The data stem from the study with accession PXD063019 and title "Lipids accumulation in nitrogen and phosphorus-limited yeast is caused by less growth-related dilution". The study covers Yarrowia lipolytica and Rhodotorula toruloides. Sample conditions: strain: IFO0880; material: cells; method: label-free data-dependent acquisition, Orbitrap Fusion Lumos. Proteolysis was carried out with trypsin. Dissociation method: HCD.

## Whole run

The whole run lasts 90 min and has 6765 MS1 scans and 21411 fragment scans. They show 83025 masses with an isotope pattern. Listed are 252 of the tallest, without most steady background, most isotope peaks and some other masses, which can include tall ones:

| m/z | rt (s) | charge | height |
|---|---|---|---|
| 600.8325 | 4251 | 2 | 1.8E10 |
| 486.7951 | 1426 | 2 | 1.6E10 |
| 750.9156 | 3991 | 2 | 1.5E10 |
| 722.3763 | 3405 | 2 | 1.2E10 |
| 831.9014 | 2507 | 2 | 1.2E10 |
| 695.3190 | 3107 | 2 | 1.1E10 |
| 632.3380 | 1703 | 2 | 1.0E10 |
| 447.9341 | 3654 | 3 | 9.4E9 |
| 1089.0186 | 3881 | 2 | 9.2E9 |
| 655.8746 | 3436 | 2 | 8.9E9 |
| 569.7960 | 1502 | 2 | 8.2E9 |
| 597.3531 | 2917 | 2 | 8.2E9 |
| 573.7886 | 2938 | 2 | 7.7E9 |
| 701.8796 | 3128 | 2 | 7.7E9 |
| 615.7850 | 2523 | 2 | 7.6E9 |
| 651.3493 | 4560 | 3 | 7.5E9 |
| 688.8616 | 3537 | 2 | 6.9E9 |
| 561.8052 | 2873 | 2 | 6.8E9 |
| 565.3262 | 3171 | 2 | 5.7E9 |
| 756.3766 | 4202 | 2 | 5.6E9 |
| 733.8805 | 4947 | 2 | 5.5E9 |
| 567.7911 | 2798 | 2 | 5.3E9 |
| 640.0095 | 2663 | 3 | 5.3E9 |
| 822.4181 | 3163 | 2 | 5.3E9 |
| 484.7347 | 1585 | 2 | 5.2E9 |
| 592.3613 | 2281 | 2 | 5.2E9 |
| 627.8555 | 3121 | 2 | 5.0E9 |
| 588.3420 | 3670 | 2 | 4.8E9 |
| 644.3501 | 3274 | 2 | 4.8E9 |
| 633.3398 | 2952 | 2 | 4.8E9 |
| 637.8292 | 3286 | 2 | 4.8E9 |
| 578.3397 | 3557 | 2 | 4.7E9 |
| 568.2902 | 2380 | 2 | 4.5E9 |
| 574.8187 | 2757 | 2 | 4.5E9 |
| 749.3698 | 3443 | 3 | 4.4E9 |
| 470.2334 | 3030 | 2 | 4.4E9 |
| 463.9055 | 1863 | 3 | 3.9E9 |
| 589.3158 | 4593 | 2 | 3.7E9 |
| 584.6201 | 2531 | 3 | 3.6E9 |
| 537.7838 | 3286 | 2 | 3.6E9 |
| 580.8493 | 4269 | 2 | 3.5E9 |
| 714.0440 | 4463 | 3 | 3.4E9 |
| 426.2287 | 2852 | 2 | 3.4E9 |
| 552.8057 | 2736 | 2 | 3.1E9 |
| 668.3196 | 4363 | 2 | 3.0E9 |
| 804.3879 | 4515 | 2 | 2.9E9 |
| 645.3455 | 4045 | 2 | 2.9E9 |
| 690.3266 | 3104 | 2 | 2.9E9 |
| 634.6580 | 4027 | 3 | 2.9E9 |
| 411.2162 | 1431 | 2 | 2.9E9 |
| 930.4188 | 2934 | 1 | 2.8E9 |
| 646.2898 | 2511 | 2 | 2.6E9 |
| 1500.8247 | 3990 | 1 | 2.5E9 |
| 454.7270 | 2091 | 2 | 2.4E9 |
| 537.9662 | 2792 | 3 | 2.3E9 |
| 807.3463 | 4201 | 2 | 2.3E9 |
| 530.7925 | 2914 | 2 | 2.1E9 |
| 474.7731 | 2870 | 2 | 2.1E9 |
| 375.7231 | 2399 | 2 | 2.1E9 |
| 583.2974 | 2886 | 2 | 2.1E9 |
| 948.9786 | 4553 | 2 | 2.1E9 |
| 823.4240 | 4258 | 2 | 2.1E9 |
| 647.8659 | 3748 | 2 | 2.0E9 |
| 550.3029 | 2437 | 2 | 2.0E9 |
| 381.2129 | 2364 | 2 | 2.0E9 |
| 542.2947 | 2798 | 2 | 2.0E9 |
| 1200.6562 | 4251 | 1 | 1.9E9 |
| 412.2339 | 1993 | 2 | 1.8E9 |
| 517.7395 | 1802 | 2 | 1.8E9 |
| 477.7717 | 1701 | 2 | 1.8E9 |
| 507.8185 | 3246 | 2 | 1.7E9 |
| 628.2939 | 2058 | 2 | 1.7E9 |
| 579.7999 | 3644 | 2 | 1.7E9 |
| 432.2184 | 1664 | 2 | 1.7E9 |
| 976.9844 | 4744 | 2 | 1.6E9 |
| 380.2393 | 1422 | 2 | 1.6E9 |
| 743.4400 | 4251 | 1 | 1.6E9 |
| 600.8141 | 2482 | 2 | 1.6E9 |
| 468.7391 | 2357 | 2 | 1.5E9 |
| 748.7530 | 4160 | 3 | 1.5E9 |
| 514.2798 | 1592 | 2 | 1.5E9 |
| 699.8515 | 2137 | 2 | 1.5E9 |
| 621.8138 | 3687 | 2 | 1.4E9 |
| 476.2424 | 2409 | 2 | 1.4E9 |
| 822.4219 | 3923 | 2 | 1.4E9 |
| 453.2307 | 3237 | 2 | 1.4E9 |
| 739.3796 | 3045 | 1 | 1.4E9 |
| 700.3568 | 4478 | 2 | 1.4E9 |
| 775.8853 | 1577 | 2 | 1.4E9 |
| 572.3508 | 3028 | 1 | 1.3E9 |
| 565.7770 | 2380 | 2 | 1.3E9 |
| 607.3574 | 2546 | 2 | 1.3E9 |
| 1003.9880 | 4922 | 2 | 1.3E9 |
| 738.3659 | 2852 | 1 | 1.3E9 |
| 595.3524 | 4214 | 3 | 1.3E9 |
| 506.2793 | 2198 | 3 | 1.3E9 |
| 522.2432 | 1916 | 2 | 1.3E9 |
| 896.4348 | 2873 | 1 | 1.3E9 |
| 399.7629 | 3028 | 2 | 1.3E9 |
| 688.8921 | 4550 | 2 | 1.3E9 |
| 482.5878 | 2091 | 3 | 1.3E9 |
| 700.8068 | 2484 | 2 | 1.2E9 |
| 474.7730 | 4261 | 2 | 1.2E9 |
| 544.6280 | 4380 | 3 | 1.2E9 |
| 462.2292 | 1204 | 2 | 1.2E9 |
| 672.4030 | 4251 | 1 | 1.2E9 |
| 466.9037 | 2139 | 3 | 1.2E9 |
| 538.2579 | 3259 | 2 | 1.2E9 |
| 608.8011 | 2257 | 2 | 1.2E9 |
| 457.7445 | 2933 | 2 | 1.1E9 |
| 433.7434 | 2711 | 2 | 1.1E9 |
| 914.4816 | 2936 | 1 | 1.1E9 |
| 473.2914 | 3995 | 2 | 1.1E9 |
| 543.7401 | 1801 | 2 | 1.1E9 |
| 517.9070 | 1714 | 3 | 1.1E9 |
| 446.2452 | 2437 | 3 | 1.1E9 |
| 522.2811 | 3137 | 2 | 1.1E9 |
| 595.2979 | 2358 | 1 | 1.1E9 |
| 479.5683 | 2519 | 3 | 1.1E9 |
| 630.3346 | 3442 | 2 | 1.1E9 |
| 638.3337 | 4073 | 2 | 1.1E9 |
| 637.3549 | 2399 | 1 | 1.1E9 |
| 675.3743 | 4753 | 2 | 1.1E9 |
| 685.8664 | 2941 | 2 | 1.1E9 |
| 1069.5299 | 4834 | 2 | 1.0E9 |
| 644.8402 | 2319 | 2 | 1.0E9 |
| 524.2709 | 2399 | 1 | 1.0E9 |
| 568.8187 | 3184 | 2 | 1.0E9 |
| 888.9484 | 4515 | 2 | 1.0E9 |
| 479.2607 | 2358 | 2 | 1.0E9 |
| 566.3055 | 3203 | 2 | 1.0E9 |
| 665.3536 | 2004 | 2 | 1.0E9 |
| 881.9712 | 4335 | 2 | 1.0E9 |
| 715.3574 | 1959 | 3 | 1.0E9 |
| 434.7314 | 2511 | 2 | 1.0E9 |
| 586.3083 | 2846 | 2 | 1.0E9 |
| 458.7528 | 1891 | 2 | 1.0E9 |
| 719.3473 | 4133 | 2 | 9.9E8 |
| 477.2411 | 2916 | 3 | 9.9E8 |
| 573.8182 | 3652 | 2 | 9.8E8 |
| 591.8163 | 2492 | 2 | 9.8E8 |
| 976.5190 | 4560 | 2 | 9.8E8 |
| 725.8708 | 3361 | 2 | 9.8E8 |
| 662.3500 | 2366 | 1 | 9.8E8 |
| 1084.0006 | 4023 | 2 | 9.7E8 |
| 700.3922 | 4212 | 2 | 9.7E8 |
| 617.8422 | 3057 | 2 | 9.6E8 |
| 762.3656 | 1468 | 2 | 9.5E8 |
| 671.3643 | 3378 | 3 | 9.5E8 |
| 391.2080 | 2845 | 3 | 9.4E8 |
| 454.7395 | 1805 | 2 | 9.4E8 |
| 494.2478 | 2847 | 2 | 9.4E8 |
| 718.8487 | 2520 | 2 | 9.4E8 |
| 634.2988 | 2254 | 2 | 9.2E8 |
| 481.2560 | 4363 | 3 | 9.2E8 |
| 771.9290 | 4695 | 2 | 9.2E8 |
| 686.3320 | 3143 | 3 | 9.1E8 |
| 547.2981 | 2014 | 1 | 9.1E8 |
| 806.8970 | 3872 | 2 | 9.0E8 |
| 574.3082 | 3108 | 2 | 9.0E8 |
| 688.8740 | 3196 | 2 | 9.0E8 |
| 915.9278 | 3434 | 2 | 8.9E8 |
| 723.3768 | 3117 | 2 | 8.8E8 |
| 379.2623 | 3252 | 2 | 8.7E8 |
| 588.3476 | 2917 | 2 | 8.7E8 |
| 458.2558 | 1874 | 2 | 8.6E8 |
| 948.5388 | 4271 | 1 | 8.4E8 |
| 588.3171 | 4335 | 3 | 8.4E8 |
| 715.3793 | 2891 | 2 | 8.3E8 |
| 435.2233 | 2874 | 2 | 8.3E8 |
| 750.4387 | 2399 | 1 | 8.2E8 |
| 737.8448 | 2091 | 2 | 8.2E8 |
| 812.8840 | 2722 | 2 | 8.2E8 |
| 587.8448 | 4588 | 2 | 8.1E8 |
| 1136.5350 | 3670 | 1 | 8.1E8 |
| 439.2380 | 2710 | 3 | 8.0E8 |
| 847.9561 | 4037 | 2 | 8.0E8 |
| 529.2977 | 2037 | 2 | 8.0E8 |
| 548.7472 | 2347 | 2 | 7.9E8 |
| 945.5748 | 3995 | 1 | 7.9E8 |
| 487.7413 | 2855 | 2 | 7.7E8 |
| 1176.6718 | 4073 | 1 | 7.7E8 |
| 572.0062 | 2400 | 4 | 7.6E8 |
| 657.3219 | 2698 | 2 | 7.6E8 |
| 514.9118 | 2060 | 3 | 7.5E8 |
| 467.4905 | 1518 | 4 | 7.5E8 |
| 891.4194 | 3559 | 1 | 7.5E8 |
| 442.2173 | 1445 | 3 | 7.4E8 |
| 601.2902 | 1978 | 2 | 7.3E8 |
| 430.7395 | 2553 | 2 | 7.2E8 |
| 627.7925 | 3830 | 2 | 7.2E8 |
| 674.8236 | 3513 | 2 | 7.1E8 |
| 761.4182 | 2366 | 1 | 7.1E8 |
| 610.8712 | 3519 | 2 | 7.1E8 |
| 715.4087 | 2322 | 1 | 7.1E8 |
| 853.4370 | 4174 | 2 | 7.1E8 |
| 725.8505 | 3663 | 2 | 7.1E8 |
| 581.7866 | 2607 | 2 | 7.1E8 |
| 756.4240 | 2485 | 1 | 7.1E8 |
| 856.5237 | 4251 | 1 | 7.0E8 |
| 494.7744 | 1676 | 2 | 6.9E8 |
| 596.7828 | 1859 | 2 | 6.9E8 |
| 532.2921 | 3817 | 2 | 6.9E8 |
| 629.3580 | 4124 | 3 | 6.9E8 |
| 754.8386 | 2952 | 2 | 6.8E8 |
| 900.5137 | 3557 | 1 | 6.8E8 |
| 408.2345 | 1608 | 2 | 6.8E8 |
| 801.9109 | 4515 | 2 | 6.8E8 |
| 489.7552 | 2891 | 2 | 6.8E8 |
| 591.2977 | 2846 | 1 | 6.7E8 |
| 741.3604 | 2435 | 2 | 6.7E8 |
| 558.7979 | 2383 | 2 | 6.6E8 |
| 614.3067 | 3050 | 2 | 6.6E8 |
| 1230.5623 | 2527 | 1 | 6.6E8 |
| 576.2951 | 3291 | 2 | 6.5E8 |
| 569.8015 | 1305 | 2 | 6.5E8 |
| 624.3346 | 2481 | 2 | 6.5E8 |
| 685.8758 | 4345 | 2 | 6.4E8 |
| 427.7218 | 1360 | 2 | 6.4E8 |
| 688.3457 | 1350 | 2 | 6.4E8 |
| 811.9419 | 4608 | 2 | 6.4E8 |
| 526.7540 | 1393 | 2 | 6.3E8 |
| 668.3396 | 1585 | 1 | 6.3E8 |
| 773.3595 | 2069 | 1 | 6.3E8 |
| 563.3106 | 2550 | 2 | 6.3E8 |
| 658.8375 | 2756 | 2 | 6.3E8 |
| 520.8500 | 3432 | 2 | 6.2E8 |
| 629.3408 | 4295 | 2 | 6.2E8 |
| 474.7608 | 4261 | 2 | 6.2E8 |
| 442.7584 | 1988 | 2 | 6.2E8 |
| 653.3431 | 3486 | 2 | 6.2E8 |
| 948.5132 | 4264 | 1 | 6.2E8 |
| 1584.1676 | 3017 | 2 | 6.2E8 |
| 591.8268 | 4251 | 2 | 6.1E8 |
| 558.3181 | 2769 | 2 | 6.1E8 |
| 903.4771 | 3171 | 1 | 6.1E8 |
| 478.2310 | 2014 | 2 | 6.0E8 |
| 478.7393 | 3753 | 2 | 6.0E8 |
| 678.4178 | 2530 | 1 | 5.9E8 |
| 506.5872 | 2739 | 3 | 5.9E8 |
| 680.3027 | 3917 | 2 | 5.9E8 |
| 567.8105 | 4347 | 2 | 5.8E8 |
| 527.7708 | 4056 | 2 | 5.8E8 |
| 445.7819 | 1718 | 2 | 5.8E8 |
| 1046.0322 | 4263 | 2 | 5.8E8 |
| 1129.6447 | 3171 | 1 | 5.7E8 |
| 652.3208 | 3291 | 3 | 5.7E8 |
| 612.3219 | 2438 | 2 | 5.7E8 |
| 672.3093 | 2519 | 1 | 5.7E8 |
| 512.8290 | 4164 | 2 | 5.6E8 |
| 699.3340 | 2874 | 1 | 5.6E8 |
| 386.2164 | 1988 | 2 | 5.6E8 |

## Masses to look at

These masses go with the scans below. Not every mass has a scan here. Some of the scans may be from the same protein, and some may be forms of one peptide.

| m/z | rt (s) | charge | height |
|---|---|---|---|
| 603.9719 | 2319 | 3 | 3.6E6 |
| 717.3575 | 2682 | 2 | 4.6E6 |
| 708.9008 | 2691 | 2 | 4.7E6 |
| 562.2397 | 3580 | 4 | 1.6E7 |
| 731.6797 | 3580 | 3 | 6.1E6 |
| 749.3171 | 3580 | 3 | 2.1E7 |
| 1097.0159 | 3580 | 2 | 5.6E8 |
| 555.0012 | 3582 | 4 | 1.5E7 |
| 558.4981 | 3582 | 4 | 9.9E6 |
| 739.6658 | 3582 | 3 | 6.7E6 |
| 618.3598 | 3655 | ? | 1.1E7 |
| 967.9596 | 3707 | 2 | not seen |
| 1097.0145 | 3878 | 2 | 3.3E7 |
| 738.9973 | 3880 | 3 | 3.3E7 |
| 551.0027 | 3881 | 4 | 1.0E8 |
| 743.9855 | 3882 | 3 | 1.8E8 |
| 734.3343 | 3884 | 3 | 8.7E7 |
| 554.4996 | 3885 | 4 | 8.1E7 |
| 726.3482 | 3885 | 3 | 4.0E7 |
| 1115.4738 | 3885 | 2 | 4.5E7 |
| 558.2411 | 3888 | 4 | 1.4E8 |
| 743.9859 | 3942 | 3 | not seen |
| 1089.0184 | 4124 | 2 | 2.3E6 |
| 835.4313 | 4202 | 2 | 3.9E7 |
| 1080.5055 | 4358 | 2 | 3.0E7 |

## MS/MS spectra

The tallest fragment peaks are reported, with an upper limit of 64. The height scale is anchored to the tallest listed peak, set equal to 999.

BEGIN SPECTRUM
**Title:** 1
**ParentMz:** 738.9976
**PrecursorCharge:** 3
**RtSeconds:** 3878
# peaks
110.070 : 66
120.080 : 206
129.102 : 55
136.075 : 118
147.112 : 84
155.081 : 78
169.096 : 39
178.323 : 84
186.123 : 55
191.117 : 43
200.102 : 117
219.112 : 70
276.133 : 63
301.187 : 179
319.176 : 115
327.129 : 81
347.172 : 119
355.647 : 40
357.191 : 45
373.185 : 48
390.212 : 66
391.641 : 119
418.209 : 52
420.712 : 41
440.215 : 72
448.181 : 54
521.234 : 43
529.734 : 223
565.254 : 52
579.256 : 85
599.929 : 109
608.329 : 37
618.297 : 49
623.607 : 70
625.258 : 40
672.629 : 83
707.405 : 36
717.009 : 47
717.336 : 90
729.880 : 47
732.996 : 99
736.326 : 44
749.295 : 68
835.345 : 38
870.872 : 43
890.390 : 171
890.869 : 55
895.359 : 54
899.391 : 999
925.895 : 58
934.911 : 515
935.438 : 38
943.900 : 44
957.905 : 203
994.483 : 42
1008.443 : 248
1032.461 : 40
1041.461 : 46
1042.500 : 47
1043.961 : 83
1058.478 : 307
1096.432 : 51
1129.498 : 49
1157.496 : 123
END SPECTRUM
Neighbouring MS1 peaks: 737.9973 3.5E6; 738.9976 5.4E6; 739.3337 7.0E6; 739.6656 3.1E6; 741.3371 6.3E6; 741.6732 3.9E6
Matched peaks:
  147.112 y1
  301.187 y3
  618.297 y6
  890.390 y9
  1058.478 y11
  899.391 y17(2+)
  934.911 y18(2+)
  1008.443 y19(2+)
  672.629 y19(3+)
  1043.961 y20(2+)
  200.102 b3
  347.172 b4
  418.209 b5
  895.359 b9
  1157.496 b11
  129.102 y1-H2O
  186.123 y2-H2O
  1041.461 y11-NH3
  521.234 y11-NH3(2+)
  890.869 y17-NH3(2+)
  925.895 y18-H2O(2+)
  319.176 a4
  390.212 a5
  1129.498 a11
  732.996 p-H2O(3+)
  155.081 int(PG)
  169.096 int(AP)
  191.117 int(AF-CO)
  219.112 int(AF)
  276.133 int(GAF)
  120.080 Imm-F
  136.075 Imm-Y
Best hit: AGAFAPNDIYVPAGNTGMEPGK with a calcium ion in place of two protons (+37.947 Da) (unlocalised), 40%

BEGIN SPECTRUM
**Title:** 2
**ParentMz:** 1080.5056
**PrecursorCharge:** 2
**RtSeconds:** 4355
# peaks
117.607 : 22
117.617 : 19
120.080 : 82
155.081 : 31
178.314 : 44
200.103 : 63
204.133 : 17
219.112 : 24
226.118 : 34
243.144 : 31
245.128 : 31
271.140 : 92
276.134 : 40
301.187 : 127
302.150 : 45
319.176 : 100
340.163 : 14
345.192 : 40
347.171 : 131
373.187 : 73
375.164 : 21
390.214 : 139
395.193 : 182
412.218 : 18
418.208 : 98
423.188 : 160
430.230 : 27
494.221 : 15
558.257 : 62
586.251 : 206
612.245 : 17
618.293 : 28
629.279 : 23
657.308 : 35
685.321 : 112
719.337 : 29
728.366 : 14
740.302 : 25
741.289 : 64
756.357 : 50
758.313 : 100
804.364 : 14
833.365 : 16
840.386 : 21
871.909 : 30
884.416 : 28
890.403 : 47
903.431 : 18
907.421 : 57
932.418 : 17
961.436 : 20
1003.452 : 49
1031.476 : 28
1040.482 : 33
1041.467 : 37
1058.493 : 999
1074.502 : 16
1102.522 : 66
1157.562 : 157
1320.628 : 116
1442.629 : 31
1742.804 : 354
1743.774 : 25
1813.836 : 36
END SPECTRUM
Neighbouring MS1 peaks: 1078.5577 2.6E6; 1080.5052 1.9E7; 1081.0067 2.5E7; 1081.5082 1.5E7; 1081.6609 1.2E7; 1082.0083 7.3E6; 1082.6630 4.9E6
Matched peaks:
  204.133 y2
  301.187 y3
  430.230 y4
  618.293 y6
  719.337 y7
  890.403 y9
  961.436 y10
  1058.493 y11
  1157.562 y12
  1320.628 y13
  1742.804 y17
  871.909 y17(2+)
  1813.836 y18
  907.421 y18(2+)
  200.103 b3
  347.171 b4
  418.208 b5
  840.386 b9
  1003.452 b10
  1102.522 b11
  412.218 y4-H2O
  1040.482 y11-H2O
  1041.467 y11-NH3
  319.176 a4
  390.214 a5
  155.081 int(PG)
  219.112 int(AF)
  226.118 int(PAG)
  276.134 int(GAF)
  340.163 int(PAGN)
  423.188 int(PN[Ammonia-loss]DI)
  586.251 int(PN[Ammonia-loss]DIY)
  685.321 int(PN[Ammonia-loss]DIYV)
  120.080 Imm-F
Best hit: AGAFAPN[Ammonia-loss]DIYVPAGNTGMEPGK, 70%

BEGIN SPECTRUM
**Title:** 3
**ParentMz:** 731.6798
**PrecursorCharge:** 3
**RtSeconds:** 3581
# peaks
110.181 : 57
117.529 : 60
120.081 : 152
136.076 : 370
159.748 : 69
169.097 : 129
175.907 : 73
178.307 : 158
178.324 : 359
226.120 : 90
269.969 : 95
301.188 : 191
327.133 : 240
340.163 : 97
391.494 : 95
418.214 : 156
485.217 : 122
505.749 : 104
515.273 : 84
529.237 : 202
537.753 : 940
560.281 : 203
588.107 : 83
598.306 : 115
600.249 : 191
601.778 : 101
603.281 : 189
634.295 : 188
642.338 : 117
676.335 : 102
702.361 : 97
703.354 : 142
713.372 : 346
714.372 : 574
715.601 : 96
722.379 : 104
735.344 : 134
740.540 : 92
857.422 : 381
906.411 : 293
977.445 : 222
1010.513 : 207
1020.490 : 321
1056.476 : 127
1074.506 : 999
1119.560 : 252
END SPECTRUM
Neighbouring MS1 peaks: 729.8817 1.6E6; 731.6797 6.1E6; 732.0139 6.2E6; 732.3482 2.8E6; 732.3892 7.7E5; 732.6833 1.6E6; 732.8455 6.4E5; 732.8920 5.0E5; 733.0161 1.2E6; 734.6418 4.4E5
Matched peaks:
  301.188 y3
  634.295 y6
  735.344 y7
  906.411 y9
  977.445 y10
  1074.506 y11
  537.753 y11(2+)
  418.214 b5
  515.273 b6
  857.422 b9
  1020.490 b10
  1119.560 b11
  1056.476 y11-H2O
  529.237 y11-NH3(2+)
  169.097 int(AP)
  226.120 int(PAG)
  327.133 int(PND)
  340.163 int(PAGN)
  603.281 int(PNDIY)
  120.081 Imm-F
  136.076 Imm-Y
Best hit: AGAFAPNDIYVPAGNTGM[Oxidation]EPGK, 90%

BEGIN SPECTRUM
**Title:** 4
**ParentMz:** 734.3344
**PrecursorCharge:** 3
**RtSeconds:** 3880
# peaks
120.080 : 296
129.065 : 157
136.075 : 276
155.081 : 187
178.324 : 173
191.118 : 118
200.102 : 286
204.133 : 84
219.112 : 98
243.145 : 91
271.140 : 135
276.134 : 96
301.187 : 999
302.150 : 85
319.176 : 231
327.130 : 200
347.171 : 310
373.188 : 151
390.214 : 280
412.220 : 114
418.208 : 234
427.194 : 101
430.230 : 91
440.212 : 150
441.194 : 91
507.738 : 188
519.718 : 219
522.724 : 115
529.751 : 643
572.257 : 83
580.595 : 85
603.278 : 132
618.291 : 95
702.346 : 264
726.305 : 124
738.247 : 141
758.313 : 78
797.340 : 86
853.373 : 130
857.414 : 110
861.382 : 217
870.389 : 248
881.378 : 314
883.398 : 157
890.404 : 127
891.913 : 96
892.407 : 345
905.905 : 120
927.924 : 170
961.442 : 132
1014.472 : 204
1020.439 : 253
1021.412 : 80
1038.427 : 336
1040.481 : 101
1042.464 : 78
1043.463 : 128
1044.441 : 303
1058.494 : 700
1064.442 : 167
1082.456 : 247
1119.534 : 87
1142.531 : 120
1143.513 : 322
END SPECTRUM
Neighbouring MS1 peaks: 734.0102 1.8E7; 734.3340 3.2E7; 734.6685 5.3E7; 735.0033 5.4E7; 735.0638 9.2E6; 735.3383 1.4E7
Matched peaks:
  204.133 y2
  301.187 y3
  430.230 y4
  618.291 y6
  890.404 y9
  961.442 y10
  1058.494 y11
  529.751 y11(2+)
  892.407 y17(2+)
  927.924 y18(2+)
  129.065 b2
  200.102 b3
  347.171 b4
  418.208 b5
  881.378 b9
  1044.441 b10
  1143.513 b11
  412.220 y4-H2O
  1040.481 y11-H2O
  883.398 y17-H2O(2+)
  319.176 a4
  390.214 a5
  853.373 a9
  155.081 int(PG)
  191.118 int(AF-CO)
  219.112 int(AF)
  276.134 int(GAF)
  726.305 int(PND[Cation:Al]IYV)
  120.080 Imm-F
  136.075 Imm-Y
Best hit: AGAFAPNDIYVPAGNTGMEPGK and an aluminium ion in place of three protons (+23.958 Da), position not fixed by the fragments, 90%

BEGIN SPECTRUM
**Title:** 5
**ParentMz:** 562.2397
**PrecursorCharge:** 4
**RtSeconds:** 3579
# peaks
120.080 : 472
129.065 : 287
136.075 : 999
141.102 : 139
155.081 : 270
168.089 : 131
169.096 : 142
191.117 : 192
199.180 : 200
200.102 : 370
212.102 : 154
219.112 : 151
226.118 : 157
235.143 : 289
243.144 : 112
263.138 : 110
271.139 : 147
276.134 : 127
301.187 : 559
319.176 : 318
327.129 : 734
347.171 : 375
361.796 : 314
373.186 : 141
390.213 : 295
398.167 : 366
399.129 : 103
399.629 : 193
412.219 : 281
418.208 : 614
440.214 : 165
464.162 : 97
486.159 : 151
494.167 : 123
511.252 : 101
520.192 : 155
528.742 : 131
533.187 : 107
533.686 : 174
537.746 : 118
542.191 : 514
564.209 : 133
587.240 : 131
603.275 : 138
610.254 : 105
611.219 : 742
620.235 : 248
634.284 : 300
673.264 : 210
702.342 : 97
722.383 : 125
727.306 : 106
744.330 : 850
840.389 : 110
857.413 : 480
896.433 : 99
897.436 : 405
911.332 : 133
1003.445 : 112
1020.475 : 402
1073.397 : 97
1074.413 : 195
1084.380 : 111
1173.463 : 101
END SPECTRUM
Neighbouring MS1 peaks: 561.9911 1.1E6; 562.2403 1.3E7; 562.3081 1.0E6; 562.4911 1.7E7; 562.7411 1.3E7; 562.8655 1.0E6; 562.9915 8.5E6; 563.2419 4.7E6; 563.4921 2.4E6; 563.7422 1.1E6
Matched peaks: -
Best hit: none found

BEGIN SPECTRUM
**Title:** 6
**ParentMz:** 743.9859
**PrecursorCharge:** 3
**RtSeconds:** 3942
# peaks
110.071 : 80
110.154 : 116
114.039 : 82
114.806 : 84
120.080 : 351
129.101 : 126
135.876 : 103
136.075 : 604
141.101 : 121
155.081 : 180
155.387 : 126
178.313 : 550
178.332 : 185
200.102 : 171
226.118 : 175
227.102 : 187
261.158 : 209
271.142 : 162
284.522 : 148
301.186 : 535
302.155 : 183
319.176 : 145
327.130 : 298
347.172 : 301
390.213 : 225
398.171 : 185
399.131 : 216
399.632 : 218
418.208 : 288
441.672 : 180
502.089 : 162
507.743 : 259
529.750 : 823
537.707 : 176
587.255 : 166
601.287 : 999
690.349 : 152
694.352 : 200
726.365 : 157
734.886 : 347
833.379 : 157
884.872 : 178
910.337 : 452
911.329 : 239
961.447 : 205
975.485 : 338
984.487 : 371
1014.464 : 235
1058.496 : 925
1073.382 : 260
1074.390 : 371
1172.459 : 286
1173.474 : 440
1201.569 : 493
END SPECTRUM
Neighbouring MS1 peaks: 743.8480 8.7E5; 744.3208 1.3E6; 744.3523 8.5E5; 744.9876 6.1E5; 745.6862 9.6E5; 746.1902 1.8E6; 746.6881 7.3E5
Matched peaks:
  301.186 y3
  833.379 y8
  961.447 y10
  1058.496 y11
  529.750 y11(2+)
  200.102 b3
  347.172 b4
  418.208 b5
  910.337 b9
  1073.382 b10
  1172.459 b11
  129.101 y1-H2O
  319.176 a4
  390.213 a5
  226.118 int(PAG)
  120.080 Imm-F
  136.075 Imm-Y
Best hit: AGAFAPNDIYVPAGNTGMEPGK + an iron(III) ion in place of three protons (+52.911 Da) (site open), 40%

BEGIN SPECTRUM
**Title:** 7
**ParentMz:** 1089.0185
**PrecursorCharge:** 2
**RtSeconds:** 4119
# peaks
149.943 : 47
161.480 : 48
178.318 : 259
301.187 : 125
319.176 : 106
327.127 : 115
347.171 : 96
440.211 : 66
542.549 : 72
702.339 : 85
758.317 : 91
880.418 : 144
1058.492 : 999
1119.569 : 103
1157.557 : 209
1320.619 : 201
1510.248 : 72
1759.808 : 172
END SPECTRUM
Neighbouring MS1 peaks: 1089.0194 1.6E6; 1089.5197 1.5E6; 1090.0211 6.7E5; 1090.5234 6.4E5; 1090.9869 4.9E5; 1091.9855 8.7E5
Against scan 4, this peptide measures about 23.96 Da lighter. The peaks in common include scan 4's b4, y3 and y11. Shifted by that mass, divided by the ion's charge: scan 4's y17(2+) to 880.418.
Matched peaks:
  301.187 y3
  1058.492 y11
  1157.557 y12
  1320.619 y13
  1759.808 y17
  880.418 y17(2+)
  347.171 b4
  319.176 a4
  327.127 int(PND)
  440.211 int(PNDI)
Best hit: AGAFAPNDIYVPAGNTGMEPGK, 90%

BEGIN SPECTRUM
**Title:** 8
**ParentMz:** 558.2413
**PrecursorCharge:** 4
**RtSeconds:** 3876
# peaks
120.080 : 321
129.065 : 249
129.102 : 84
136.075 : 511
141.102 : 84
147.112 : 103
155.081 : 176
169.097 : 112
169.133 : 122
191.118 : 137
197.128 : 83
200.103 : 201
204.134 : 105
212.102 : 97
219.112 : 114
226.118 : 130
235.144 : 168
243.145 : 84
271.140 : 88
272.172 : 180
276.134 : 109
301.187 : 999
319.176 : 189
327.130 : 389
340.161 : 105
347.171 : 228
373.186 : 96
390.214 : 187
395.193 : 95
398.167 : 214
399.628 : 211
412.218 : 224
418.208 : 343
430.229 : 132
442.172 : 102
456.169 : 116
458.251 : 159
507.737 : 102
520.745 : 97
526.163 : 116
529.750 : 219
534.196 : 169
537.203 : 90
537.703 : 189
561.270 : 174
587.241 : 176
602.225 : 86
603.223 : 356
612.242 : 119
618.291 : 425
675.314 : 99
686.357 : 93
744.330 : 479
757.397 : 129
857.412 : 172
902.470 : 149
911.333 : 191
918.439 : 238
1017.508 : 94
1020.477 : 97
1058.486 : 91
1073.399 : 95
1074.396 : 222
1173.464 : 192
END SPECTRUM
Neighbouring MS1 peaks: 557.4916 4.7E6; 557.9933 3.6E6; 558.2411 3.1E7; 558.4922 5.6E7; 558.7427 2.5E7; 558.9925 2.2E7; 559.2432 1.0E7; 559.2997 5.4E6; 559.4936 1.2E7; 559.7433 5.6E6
Matched peaks: -
Best hit: unknown

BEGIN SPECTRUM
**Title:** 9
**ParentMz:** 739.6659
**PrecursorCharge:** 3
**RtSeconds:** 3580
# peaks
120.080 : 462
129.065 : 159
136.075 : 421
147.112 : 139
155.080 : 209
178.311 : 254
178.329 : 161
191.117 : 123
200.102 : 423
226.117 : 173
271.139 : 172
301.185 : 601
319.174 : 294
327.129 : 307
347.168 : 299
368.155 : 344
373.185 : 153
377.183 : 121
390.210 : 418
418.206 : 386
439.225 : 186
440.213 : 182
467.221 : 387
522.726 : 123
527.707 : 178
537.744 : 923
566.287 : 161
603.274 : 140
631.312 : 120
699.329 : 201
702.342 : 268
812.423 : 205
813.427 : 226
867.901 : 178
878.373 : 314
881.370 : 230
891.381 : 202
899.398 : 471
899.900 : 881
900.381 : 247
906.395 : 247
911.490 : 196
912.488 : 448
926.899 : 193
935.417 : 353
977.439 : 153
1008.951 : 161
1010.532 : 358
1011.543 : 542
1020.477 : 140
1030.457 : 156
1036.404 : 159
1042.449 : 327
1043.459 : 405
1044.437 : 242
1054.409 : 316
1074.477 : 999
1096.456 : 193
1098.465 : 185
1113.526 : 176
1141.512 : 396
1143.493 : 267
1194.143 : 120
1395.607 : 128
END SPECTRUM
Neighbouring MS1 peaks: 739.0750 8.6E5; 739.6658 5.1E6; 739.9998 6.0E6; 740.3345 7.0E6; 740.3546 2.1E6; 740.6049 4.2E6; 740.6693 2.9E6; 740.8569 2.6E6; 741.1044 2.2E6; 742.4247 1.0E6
Against scan 4, this peptide measures about 15.99 Da heavier. Shared peaks include scan 4's b2, b3, b4, b5, b9, b10, b11 and y3. Moved by the same mass, divided by the ion's charge: that scan's y9 to 906.395, y10 to 977.439, y11 to 1074.477, y11(2+) to 537.744.
Matched peaks:
  147.112 y1
  301.185 y3
  906.395 y9
  977.439 y10
  1074.477 y11
  537.744 y11(2+)
  900.381 y17(2+)
  129.065 b2
  200.102 b3
  347.168 b4
  418.206 b5
  881.370 b9
  1044.437 b10
  1143.493 b11
  891.381 y17-H2O(2+)
  926.899 y18-H2O(2+)
  319.174 a4
  390.210 a5
  226.117 int(PAG)
  120.080 Imm-F
  136.075 Imm-Y
Best hit: AGAFAPNDIYVPAGNTGM[Oxidation]EPGK and an aluminium ion in place of three protons (+23.958 Da), position not fixed by the fragments, 90%

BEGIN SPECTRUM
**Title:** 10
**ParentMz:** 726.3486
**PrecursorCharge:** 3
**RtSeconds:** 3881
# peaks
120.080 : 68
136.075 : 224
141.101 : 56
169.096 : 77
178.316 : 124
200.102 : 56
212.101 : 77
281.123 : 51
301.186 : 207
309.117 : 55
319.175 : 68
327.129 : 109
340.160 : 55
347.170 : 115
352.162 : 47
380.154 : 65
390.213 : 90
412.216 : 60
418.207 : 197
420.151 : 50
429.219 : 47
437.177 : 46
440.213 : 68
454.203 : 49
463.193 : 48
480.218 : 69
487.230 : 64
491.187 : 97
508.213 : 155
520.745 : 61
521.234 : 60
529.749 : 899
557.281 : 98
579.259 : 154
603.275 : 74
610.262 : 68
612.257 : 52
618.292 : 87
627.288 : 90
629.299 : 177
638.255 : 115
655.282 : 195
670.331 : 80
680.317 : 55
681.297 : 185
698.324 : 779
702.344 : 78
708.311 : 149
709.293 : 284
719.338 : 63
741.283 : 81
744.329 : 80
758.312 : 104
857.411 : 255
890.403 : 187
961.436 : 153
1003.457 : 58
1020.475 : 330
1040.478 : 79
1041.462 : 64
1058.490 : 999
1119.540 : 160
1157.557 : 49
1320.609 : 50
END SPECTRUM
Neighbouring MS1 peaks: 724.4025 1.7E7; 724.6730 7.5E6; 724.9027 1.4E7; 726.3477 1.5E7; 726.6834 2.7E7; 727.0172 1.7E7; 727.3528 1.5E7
The same neutral mass as scan 7, in a different charge state, but 4 min earlier. The peaks in common include scan 7's b4, y3, y11, y12 and y13.
Matched peaks:
  301.186 y3
  618.292 y6
  719.338 y7
  890.403 y9
  961.436 y10
  1058.490 y11
  529.749 y11(2+)
  1157.557 y12
  1320.609 y13
  200.102 b3
  347.170 b4
  418.207 b5
  629.299 b7
  744.329 b8
  857.411 b9
  1020.475 b10
  1119.540 b11
  412.216 y4-H2O
  1040.478 y11-H2O
  1041.462 y11-NH3
  520.745 y11-H2O(2+)
  521.234 y11-NH3(2+)
  1003.457 b10-NH3
  319.175 a4
  390.213 a5
  141.101 int(AP-CO)
  169.096 int(AP)
  212.101 int(PN)
  327.129 int(PND)
  340.160 int(PAGN)
  440.213 int(PNDI)
  603.275 int(PNDIY)
  702.344 int(PNDIYV)
  120.080 Imm-F
  136.075 Imm-Y
Best hit: AGAFAPNDIYVPAGNTGMEPGK, 99%

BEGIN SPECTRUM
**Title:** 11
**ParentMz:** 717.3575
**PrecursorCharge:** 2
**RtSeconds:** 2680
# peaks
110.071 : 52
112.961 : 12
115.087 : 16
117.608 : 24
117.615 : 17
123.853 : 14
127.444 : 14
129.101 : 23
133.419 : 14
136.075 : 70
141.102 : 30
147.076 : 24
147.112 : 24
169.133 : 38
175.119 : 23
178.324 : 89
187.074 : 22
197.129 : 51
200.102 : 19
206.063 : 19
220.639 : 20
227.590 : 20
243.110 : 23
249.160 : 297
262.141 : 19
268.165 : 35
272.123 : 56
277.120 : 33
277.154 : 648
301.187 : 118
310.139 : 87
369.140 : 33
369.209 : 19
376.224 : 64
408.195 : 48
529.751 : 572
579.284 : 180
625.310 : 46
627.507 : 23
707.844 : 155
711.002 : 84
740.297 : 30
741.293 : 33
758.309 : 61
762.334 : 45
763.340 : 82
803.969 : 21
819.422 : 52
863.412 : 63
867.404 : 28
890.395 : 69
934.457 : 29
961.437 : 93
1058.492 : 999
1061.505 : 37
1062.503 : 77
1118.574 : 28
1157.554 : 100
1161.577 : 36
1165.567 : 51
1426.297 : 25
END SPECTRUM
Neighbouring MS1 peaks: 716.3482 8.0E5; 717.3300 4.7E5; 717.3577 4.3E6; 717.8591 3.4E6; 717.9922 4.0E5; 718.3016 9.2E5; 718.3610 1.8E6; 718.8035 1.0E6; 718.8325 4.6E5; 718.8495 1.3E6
Compared with scan 7, this peptide measures about 743.32 Da lighter. The peaks in common include that scan's y3, y11 and y12.
Matched peaks:
  147.112 y1
  301.187 y3
  890.395 y9
  961.437 y10
  1058.492 y11
  529.751 y11(2+)
  1157.554 y12
  579.284 y12(2+)
  277.154 b2
  376.224 b3
  129.101 y1-H2O
  408.195 y8-H2O(2+)
  249.160 a2
  169.133 int(VP-CO)
  197.129 int(VP)
  243.110 int(AGN)
  268.165 int(VPA)
  136.075 Imm-Y
Best hit: IYVPAGNTGMEPGK, 90%

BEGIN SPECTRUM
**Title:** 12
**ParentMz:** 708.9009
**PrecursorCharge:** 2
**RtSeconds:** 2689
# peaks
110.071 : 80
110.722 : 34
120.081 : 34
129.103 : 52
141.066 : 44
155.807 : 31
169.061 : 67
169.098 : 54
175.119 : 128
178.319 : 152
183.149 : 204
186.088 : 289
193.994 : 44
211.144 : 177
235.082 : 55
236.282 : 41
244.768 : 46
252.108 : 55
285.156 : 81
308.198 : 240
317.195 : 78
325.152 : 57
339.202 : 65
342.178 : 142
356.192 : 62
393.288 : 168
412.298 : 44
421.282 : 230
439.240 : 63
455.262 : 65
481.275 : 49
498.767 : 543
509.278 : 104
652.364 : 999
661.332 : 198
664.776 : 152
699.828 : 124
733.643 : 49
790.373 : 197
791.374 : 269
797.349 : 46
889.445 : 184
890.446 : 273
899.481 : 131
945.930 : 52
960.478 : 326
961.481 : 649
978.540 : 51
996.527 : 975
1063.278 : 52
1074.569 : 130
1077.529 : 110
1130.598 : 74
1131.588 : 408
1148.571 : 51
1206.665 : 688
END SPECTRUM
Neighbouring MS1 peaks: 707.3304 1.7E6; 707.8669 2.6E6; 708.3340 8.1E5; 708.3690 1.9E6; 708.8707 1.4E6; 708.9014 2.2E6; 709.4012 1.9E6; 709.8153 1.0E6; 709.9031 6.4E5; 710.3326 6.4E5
Matched peaks:
  175.119 y1
  317.195 y3
  899.481 y9
  996.527 y10
  498.767 y10(2+)
  1206.665 y12
  652.364 y13(2+)
  211.144 b2
  308.198 b3
  421.282 b4
  183.149 a2
  393.288 a4
Best hit: LPPLPPGQTAQAAR, 99%
Likely co-fragmented peptide: ANVGIAVEGATDAAR, charge 2, m/z 707.87; its peaks: b2 186.088, b3 285.156, b4 342.178, b5 455.262, y7 661.332, y8 790.373, y9 889.445, y10 960.478

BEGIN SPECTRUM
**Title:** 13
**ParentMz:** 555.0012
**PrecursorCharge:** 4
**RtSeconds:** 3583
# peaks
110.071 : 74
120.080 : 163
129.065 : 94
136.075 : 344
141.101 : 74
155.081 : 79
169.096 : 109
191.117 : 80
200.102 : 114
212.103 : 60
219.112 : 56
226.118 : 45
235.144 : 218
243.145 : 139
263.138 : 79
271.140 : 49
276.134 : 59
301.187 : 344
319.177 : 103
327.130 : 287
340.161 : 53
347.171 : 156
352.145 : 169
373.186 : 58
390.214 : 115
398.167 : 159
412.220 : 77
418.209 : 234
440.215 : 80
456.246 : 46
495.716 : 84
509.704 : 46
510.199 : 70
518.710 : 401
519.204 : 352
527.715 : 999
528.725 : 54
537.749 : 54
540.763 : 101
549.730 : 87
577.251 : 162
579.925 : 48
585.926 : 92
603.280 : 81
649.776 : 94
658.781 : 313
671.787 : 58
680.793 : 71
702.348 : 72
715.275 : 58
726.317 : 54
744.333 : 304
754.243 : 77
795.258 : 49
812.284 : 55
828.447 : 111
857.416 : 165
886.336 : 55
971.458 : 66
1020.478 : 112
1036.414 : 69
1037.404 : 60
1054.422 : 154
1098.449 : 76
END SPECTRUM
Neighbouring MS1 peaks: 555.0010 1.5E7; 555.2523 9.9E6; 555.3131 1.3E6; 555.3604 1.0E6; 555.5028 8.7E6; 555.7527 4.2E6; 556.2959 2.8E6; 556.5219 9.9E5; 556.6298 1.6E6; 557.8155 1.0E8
Matched peaks:
  301.187 y3
  1098.449 y11
  549.730 y11(2+)
  680.793 y13(2+)
  129.065 b2
  200.102 b3
  347.171 b4
  418.209 b5
  744.333 b8
  857.416 b9
  1020.478 b10
  671.787 y13-H2O(2+)
  726.317 b8-H2O
  319.177 a4
  390.214 a5
  226.118 int(PAG)
  276.134 int(GAF)
  327.130 int(PND)
  340.161 int(PAGN)
  398.167 int(APND)
  440.215 int(PNDI)
  603.280 int(PNDIY)
  702.348 int(PNDIYV)
  120.080 Imm-F
  136.075 Imm-Y
Best hit: AGAFAPNDIYVPAGNTGM[Oxidation]EPGK, carrying an aluminium ion in place of three protons (+23.958 Da) at an undetermined site, 40%

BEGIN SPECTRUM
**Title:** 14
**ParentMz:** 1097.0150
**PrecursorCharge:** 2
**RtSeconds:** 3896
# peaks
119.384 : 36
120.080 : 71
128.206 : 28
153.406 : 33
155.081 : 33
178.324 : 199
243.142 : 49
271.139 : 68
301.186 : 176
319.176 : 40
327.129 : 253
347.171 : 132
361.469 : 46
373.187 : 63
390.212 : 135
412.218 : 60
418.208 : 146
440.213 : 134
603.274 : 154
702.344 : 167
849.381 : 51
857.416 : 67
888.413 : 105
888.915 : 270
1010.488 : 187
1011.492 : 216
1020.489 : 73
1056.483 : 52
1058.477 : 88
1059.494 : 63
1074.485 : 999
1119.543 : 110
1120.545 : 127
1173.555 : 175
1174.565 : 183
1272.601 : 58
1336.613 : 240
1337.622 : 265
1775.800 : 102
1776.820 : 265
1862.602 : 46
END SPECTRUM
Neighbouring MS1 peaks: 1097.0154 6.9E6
The same neutral mass as scan 3, at another charge, but 5 min later. Recurring here: that scan's b5, b9, b11, y3 and y11.
Matched peaks:
  301.186 y3
  849.381 y8
  1074.485 y11
  1173.555 y12
  1336.613 y13
  888.413 y17(2+)
  347.171 b4
  418.208 b5
  857.416 b9
  1119.543 b11
  412.218 y4-H2O
  1010.488 y11-CH4SO
  1056.483 y11-H2O
  319.176 a4
  390.212 a5
  155.081 int(PG)
  327.129 int(PND)
  440.213 int(PNDI)
  603.274 int(PNDIY)
  702.344 int(PNDIYV)
  120.080 Imm-F
  1011.492 y11-CH4SO 13C
  1120.545 b11 13C
  1174.565 y12 13C
  1337.622 y13 13C
Best hit: AGAFAPNDIYVPAGNTGM[Oxidation]EPGK, 90%

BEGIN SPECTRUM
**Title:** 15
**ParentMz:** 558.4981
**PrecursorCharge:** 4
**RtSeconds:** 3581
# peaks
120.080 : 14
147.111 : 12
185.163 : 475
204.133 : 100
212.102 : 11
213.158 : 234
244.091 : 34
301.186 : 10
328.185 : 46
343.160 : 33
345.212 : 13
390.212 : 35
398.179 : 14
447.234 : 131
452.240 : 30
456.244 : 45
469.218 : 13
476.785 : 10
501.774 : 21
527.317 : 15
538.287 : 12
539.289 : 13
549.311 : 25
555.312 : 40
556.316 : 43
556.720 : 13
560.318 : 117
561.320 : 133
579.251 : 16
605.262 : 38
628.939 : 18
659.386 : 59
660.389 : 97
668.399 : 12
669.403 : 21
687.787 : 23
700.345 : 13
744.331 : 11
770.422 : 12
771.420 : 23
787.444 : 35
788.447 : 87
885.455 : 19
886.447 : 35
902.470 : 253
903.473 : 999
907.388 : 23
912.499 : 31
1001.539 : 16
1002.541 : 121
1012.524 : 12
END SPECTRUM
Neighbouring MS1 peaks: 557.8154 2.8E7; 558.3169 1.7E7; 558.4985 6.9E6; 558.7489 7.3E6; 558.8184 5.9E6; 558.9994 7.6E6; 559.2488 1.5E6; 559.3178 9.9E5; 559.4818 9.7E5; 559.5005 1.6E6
Matched peaks: -
Best hit: unknown

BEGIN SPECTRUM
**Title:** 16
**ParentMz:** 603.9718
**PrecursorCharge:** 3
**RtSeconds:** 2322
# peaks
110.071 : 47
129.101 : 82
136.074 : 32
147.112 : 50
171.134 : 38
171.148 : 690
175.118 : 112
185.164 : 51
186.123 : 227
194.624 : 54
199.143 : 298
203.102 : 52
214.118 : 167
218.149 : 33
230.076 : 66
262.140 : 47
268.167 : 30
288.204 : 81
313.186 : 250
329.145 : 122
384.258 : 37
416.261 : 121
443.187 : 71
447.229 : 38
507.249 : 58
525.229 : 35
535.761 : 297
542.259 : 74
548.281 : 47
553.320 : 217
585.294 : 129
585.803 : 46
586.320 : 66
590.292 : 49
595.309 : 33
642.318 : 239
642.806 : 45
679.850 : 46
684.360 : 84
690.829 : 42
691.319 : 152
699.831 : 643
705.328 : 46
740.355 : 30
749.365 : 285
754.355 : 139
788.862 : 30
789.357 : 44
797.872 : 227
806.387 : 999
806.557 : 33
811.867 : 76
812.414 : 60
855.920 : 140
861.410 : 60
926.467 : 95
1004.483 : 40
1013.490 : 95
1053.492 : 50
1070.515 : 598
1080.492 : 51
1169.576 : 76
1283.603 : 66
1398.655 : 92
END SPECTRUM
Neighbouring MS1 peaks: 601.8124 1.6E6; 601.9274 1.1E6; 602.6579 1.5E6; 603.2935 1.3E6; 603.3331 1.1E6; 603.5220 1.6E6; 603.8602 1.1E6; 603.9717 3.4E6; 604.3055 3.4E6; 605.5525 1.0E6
Matched peaks:
  175.118 y1
  288.204 y2
  416.261 y3
  553.320 y4
  684.360 y5
  812.414 y6
  926.467 y7
  1013.490 y8
  507.249 y8(2+)
  1070.515 y9
  535.761 y9(2+)
  1169.576 y10
  585.294 y10(2+)
  642.318 y11(2+)
  1398.655 y12
  699.831 y12(2+)
  749.365 y13(2+)
  806.387 y14(2+)
  855.920 y15(2+)
  199.143 b2
  313.186 b3
  1053.492 y9-NH3
  690.829 y12-H2O(2+)
  691.319 y12-NH3(2+)
  740.355 y13-H2O(2+)
  797.872 y14-NH3(2+)
  171.148 a2
  186.123 int(VN-CO)
  214.118 int(VN)
  230.076 int(DN)
  329.145 int(NVD)
  443.187 int(NVDN)
  110.071 Imm-H
Best hit: VVNVDNVGSNQMHQIR, 99%

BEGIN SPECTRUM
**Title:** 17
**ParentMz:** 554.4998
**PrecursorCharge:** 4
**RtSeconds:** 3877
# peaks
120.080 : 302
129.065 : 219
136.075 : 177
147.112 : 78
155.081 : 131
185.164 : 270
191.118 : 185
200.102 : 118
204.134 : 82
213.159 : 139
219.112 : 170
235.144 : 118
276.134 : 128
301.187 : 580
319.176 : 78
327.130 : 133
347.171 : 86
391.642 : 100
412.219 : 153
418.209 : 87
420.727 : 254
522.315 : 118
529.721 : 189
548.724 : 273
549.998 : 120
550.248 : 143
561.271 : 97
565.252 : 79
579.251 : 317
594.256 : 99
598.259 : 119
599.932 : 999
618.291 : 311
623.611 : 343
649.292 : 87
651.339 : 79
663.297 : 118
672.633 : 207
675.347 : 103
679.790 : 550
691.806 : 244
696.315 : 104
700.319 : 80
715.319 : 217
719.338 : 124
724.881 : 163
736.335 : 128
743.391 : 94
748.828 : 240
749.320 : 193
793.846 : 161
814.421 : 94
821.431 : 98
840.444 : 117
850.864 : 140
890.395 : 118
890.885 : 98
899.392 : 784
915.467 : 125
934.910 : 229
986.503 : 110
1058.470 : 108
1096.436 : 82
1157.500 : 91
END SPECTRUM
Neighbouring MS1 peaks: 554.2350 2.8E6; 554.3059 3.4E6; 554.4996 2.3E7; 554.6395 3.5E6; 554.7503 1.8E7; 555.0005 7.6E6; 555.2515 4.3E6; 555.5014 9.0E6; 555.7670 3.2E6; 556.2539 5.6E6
Matched peaks: -
Best hit: not identified

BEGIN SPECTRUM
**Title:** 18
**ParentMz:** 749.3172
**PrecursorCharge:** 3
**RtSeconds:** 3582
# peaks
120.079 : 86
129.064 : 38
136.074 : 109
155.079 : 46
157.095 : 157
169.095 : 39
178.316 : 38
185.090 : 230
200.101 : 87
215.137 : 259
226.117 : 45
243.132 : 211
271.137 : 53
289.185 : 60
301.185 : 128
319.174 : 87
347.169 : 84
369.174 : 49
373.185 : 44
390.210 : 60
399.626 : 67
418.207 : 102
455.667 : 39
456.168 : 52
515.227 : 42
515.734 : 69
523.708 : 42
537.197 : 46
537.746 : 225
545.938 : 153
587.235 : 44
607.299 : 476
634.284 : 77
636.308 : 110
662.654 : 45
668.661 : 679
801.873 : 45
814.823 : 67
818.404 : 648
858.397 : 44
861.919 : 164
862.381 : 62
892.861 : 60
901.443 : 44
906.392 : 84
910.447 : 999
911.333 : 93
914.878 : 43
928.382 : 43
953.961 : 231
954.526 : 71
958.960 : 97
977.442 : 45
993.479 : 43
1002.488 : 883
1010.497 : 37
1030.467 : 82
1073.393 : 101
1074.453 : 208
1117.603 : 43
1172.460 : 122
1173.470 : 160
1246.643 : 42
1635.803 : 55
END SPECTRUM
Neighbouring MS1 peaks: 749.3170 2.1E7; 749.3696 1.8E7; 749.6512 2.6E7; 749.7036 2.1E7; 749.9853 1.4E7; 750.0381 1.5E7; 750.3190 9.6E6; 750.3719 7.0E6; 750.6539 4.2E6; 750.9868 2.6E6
Matched peaks:
  301.185 y3
  634.284 y6
  906.392 y9
  977.442 y10
  537.746 y11(2+)
  914.878 y17(2+)
  129.064 b2
  200.101 b3
  347.169 b4
  418.207 b5
  1073.393 b10
  1172.460 b11
  319.174 a4
  390.210 a5
  120.079 Imm-F
  136.074 Imm-Y
  1173.470 b11 13C
Best hit: AGAFAPNDIYVPAGNTGM[Oxidation]EPGK and an iron(III) ion in place of three protons (+52.911 Da), position not fixed by the fragments, 40%

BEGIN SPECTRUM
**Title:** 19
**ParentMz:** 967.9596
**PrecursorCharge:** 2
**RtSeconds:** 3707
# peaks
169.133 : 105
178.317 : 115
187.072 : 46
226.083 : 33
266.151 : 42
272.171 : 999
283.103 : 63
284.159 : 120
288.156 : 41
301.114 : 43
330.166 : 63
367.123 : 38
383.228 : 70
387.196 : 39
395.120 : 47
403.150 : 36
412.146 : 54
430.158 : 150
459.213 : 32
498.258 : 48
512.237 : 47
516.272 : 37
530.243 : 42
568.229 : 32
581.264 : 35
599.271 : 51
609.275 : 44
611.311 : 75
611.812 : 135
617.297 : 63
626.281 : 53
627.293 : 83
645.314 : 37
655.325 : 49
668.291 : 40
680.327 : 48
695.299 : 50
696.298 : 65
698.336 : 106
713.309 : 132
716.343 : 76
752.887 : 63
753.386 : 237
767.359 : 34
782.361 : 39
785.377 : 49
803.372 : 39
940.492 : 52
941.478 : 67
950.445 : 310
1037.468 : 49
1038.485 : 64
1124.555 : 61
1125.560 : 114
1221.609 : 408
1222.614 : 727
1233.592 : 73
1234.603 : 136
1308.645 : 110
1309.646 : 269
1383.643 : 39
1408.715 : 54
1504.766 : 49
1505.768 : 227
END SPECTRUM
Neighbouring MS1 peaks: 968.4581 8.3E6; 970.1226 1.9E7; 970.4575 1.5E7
Matched peaks:
  272.171 y2
  387.196 y3
  1124.555 y10
  1221.609 y11
  611.311 y11(2+)
  1308.645 y12
  1504.766 y14
  752.887 y14(2+)
  301.114 b3
  430.158 b4
  626.281 b6
  713.309 b7
  226.083 b2-H2O
  283.103 b3-H2O
  412.146 b4-H2O
  695.299 b7-H2O
  266.151 int(PVS-H2O)
  284.159 int(PVS)
  611.812 y11(2+) 13C
  696.298 b7-H2O 13C
  753.386 y14(2+) 13C
  1125.560 y10 13C
  1222.614 y11 13C
  1309.646 y12 13C
  1505.768 y14 13C
Best hit: ENGEPVSPPSPDEVLDPR isolated at M+1, 90%

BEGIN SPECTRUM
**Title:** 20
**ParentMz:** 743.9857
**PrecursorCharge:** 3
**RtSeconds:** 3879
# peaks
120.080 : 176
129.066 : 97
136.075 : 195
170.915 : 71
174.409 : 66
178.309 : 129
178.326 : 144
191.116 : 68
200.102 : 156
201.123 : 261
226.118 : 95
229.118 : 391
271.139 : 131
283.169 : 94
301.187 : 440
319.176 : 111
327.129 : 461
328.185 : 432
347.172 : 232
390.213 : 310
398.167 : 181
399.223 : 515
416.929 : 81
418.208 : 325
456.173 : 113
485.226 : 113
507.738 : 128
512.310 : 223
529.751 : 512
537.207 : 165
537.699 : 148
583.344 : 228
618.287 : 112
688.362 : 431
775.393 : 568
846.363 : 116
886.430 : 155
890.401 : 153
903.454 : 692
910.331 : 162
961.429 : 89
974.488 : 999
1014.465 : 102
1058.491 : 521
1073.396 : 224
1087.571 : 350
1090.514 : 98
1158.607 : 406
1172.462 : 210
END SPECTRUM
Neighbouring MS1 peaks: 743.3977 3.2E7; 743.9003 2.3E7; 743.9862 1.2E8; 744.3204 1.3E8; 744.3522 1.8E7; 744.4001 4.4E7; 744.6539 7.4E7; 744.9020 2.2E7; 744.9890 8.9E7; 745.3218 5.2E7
Against scan 10, this peptide measures about 52.91 Da heavier. Shared peaks include that scan's b4, b5, y3, y6, y9, y10, y11 and y11(2+). Moved by the same mass: that scan's b9 to 910.331, b10 to 1073.396, b11 to 1172.462.
Matched peaks:
  301.187 y3
  618.287 y6
  890.401 y9
  961.429 y10
  1058.491 y11
  529.751 y11(2+)
  129.066 b2
  200.102 b3
  347.172 b4
  418.208 b5
  910.331 b9
  1073.396 b10
  1172.462 b11
  319.176 a4
  390.213 a5
  226.118 int(PAG)
  120.080 Imm-F
  136.075 Imm-Y
Best hit: AGAFAPNDIYVPAGNTGMEPGK + an iron(III) ion in place of three protons (+52.911 Da) (site open), 90%

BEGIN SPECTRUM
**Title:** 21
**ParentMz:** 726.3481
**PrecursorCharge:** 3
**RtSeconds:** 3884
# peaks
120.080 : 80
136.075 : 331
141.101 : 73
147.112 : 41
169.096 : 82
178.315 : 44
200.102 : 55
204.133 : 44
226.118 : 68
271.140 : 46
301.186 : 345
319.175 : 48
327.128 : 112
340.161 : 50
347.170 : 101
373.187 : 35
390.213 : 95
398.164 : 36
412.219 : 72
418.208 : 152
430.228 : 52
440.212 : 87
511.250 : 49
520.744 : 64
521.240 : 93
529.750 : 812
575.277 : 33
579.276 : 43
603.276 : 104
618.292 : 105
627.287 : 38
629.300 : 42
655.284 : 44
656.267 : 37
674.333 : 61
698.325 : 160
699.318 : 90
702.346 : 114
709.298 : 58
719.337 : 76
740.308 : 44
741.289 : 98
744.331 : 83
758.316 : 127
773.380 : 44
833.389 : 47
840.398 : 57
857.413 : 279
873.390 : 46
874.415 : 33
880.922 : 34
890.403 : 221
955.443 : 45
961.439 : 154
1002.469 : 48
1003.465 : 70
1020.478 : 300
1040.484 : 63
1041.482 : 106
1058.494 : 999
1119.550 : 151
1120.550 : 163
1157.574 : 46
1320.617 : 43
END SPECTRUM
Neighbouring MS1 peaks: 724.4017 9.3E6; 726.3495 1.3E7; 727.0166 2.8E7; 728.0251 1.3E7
Same neutral mass as scan 7, at another charge, but 4 min earlier. The peaks in common include that scan's b4, y3, y11, y12 and y13.
Matched peaks:
  147.112 y1
  204.133 y2
  301.186 y3
  430.228 y4
  618.292 y6
  719.337 y7
  833.389 y8
  890.403 y9
  961.439 y10
  1058.494 y11
  529.750 y11(2+)
  1157.574 y12
  579.276 y12(2+)
  1320.617 y13
  200.102 b3
  347.170 b4
  418.208 b5
  629.300 b7
  744.331 b8
  857.413 b9
  1020.478 b10
  1119.550 b11
  412.219 y4-H2O
  1040.484 y11-H2O
  520.744 y11-H2O(2+)
  521.240 y11-NH3(2+)
  840.398 b9-NH3
  1002.469 b10-H2O
  319.175 a4
  390.213 a5
  141.101 int(AP-CO)
  169.096 int(AP)
  226.118 int(PAG)
  327.128 int(PND)
  340.161 int(PAGN)
  398.164 int(APND)
  440.212 int(PNDI)
  603.276 int(PNDIY)
  702.346 int(PNDIYV)
  120.080 Imm-F
  136.075 Imm-Y
  1120.550 b11 13C
Best hit: AGAFAPNDIYVPAGNTGMEPGK, 99%

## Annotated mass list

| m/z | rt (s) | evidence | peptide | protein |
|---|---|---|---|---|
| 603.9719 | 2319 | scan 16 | VVNVDNVGSNQMHQIR | Large ribosomal subunit protein uL10 (A0A0K3C9A2) |
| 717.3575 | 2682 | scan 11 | IYVPAGNTGMEPGK | Large ribosomal subunit protein uL10 (A0A0K3C9A2) |
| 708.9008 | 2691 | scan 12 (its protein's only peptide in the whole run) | LPPLPPGQTAQAAR | BY PROTMAP: gi|472588572|gb|EMS26044.1| paired amphipathic helix protein Sin3a [Rhodosporidium toruloides NP11] gi|647396361|emb|CDR38474.1| RHTO0S03e09912g1_1 [Rhodosporidium toruloides] (A0A0K3CBT2) (rests on one peptide) |
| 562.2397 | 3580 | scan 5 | unassigned | - |
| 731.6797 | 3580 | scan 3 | AGAFAPNDIYVPAGNTGM[Oxidation]EPGK | Large ribosomal subunit protein uL10 (A0A0K3C9A2) |
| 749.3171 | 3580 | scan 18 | AGAFAPNDIYVPAGNTGM[Oxidation]EPGK, carrying an iron(III) ion in place of three protons (+52.911 Da) at an undetermined site (only a guess) | Large ribosomal subunit protein uL10 (A0A0K3C9A2), if the peptide is right |
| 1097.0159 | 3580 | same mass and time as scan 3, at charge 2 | AGAFAPNDIYVPAGNTGM[Oxidation]EPGK | Large ribosomal subunit protein uL10 (A0A0K3C9A2) |
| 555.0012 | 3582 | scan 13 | AGAFAPNDIYVPAGNTGM[Oxidation]EPGK plus an aluminium ion in place of three protons (+23.958 Da), site not determined (only a guess) | Large ribosomal subunit protein uL10 (A0A0K3C9A2), if the peptide is right |
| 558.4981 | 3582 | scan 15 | unassigned | - |
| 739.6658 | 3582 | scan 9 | AGAFAPNDIYVPAGNTGM[Oxidation]EPGK with an aluminium ion in place of three protons (+23.958 Da); the site is not settled | Large ribosomal subunit protein uL10 (A0A0K3C9A2) |
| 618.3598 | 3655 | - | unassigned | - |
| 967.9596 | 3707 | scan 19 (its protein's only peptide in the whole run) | ENGEPVSPPSPDEVLDPR isolated at M+1 | BY PROTMAP: gi|472588572|gb|EMS26044.1| paired amphipathic helix protein Sin3a [Rhodosporidium toruloides NP11] gi|647396361|emb|CDR38474.1| RHTO0S03e09912g1_1 [Rhodosporidium toruloides] (A0A0K3CBT2) (rests on one peptide) |
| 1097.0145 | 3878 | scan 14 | AGAFAPNDIYVPAGNTGM[Oxidation]EPGK | Large ribosomal subunit protein uL10 (A0A0K3C9A2) |
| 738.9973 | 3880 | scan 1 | AGAFAPNDIYVPAGNTGMEPGK with a calcium ion in place of two protons (+37.947 Da) (unlocalised) (only a guess) | Large ribosomal subunit protein uL10 (A0A0K3C9A2), if the peptide is right |
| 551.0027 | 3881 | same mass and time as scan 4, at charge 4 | AGAFAPNDIYVPAGNTGMEPGK + an aluminium ion in place of three protons (+23.958 Da) (site open) | Large ribosomal subunit protein uL10 (A0A0K3C9A2) |
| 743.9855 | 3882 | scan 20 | AGAFAPNDIYVPAGNTGMEPGK with an iron(III) ion in place of three protons (+52.911 Da); the site is not settled | Large ribosomal subunit protein uL10 (A0A0K3C9A2) |
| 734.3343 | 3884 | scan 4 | AGAFAPNDIYVPAGNTGMEPGK and an aluminium ion in place of three protons (+23.958 Da), position not fixed by the fragments | Large ribosomal subunit protein uL10 (A0A0K3C9A2) |
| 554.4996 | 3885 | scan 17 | unassigned | - |
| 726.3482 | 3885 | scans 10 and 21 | AGAFAPNDIYVPAGNTGMEPGK | Large ribosomal subunit protein uL10 (A0A0K3C9A2) |
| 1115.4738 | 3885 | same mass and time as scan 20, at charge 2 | AGAFAPNDIYVPAGNTGMEPGK plus an iron(III) ion in place of three protons (+52.911 Da), site not determined | Large ribosomal subunit protein uL10 (A0A0K3C9A2) |
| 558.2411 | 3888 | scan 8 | unassigned | - |
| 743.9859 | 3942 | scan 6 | AGAFAPNDIYVPAGNTGMEPGK + an iron(III) ion in place of three protons (+52.911 Da) (site open) (only a guess) | Large ribosomal subunit protein uL10 (A0A0K3C9A2), if the peptide is right |
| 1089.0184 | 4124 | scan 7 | AGAFAPNDIYVPAGNTGMEPGK | Large ribosomal subunit protein uL10 (A0A0K3C9A2) |
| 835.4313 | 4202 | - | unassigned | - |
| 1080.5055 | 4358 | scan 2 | AGAFAPN[Ammonia-loss]DIYVPAGNTGMEPGK (uncertain) | Large ribosomal subunit protein uL10 (A0A0K3C9A2), if the peptide is right |

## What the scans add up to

- Scans 3, 4, 7, 9, 10, 11, 14, 16, 20 and 21: 3 peptides of Large ribosomal subunit protein uL10 (FGENESH: predicted gene_2.252, A0A0K3C9A2). These scans cover residues 27-42 and 111-132 of its 347 residues. Scans 1, 2, 6, 13 and 18 may belong here too.
- Scans 12 and 19: 2 peptides of BY PROTMAP: gi|472588572|gb|EMS26044.1| paired amphipathic helix protein Sin3a [Rhodosporidium toruloides NP11] gi|647396361|emb|CDR38474.1| RHTO0S03e09912g1_1 [Rhodosporidium toruloides] (FGENESH: predicted gene_1.462, A0A0K3CBT2). These scans cover residues 226-239 and 1111-1128 of its 1487 residues.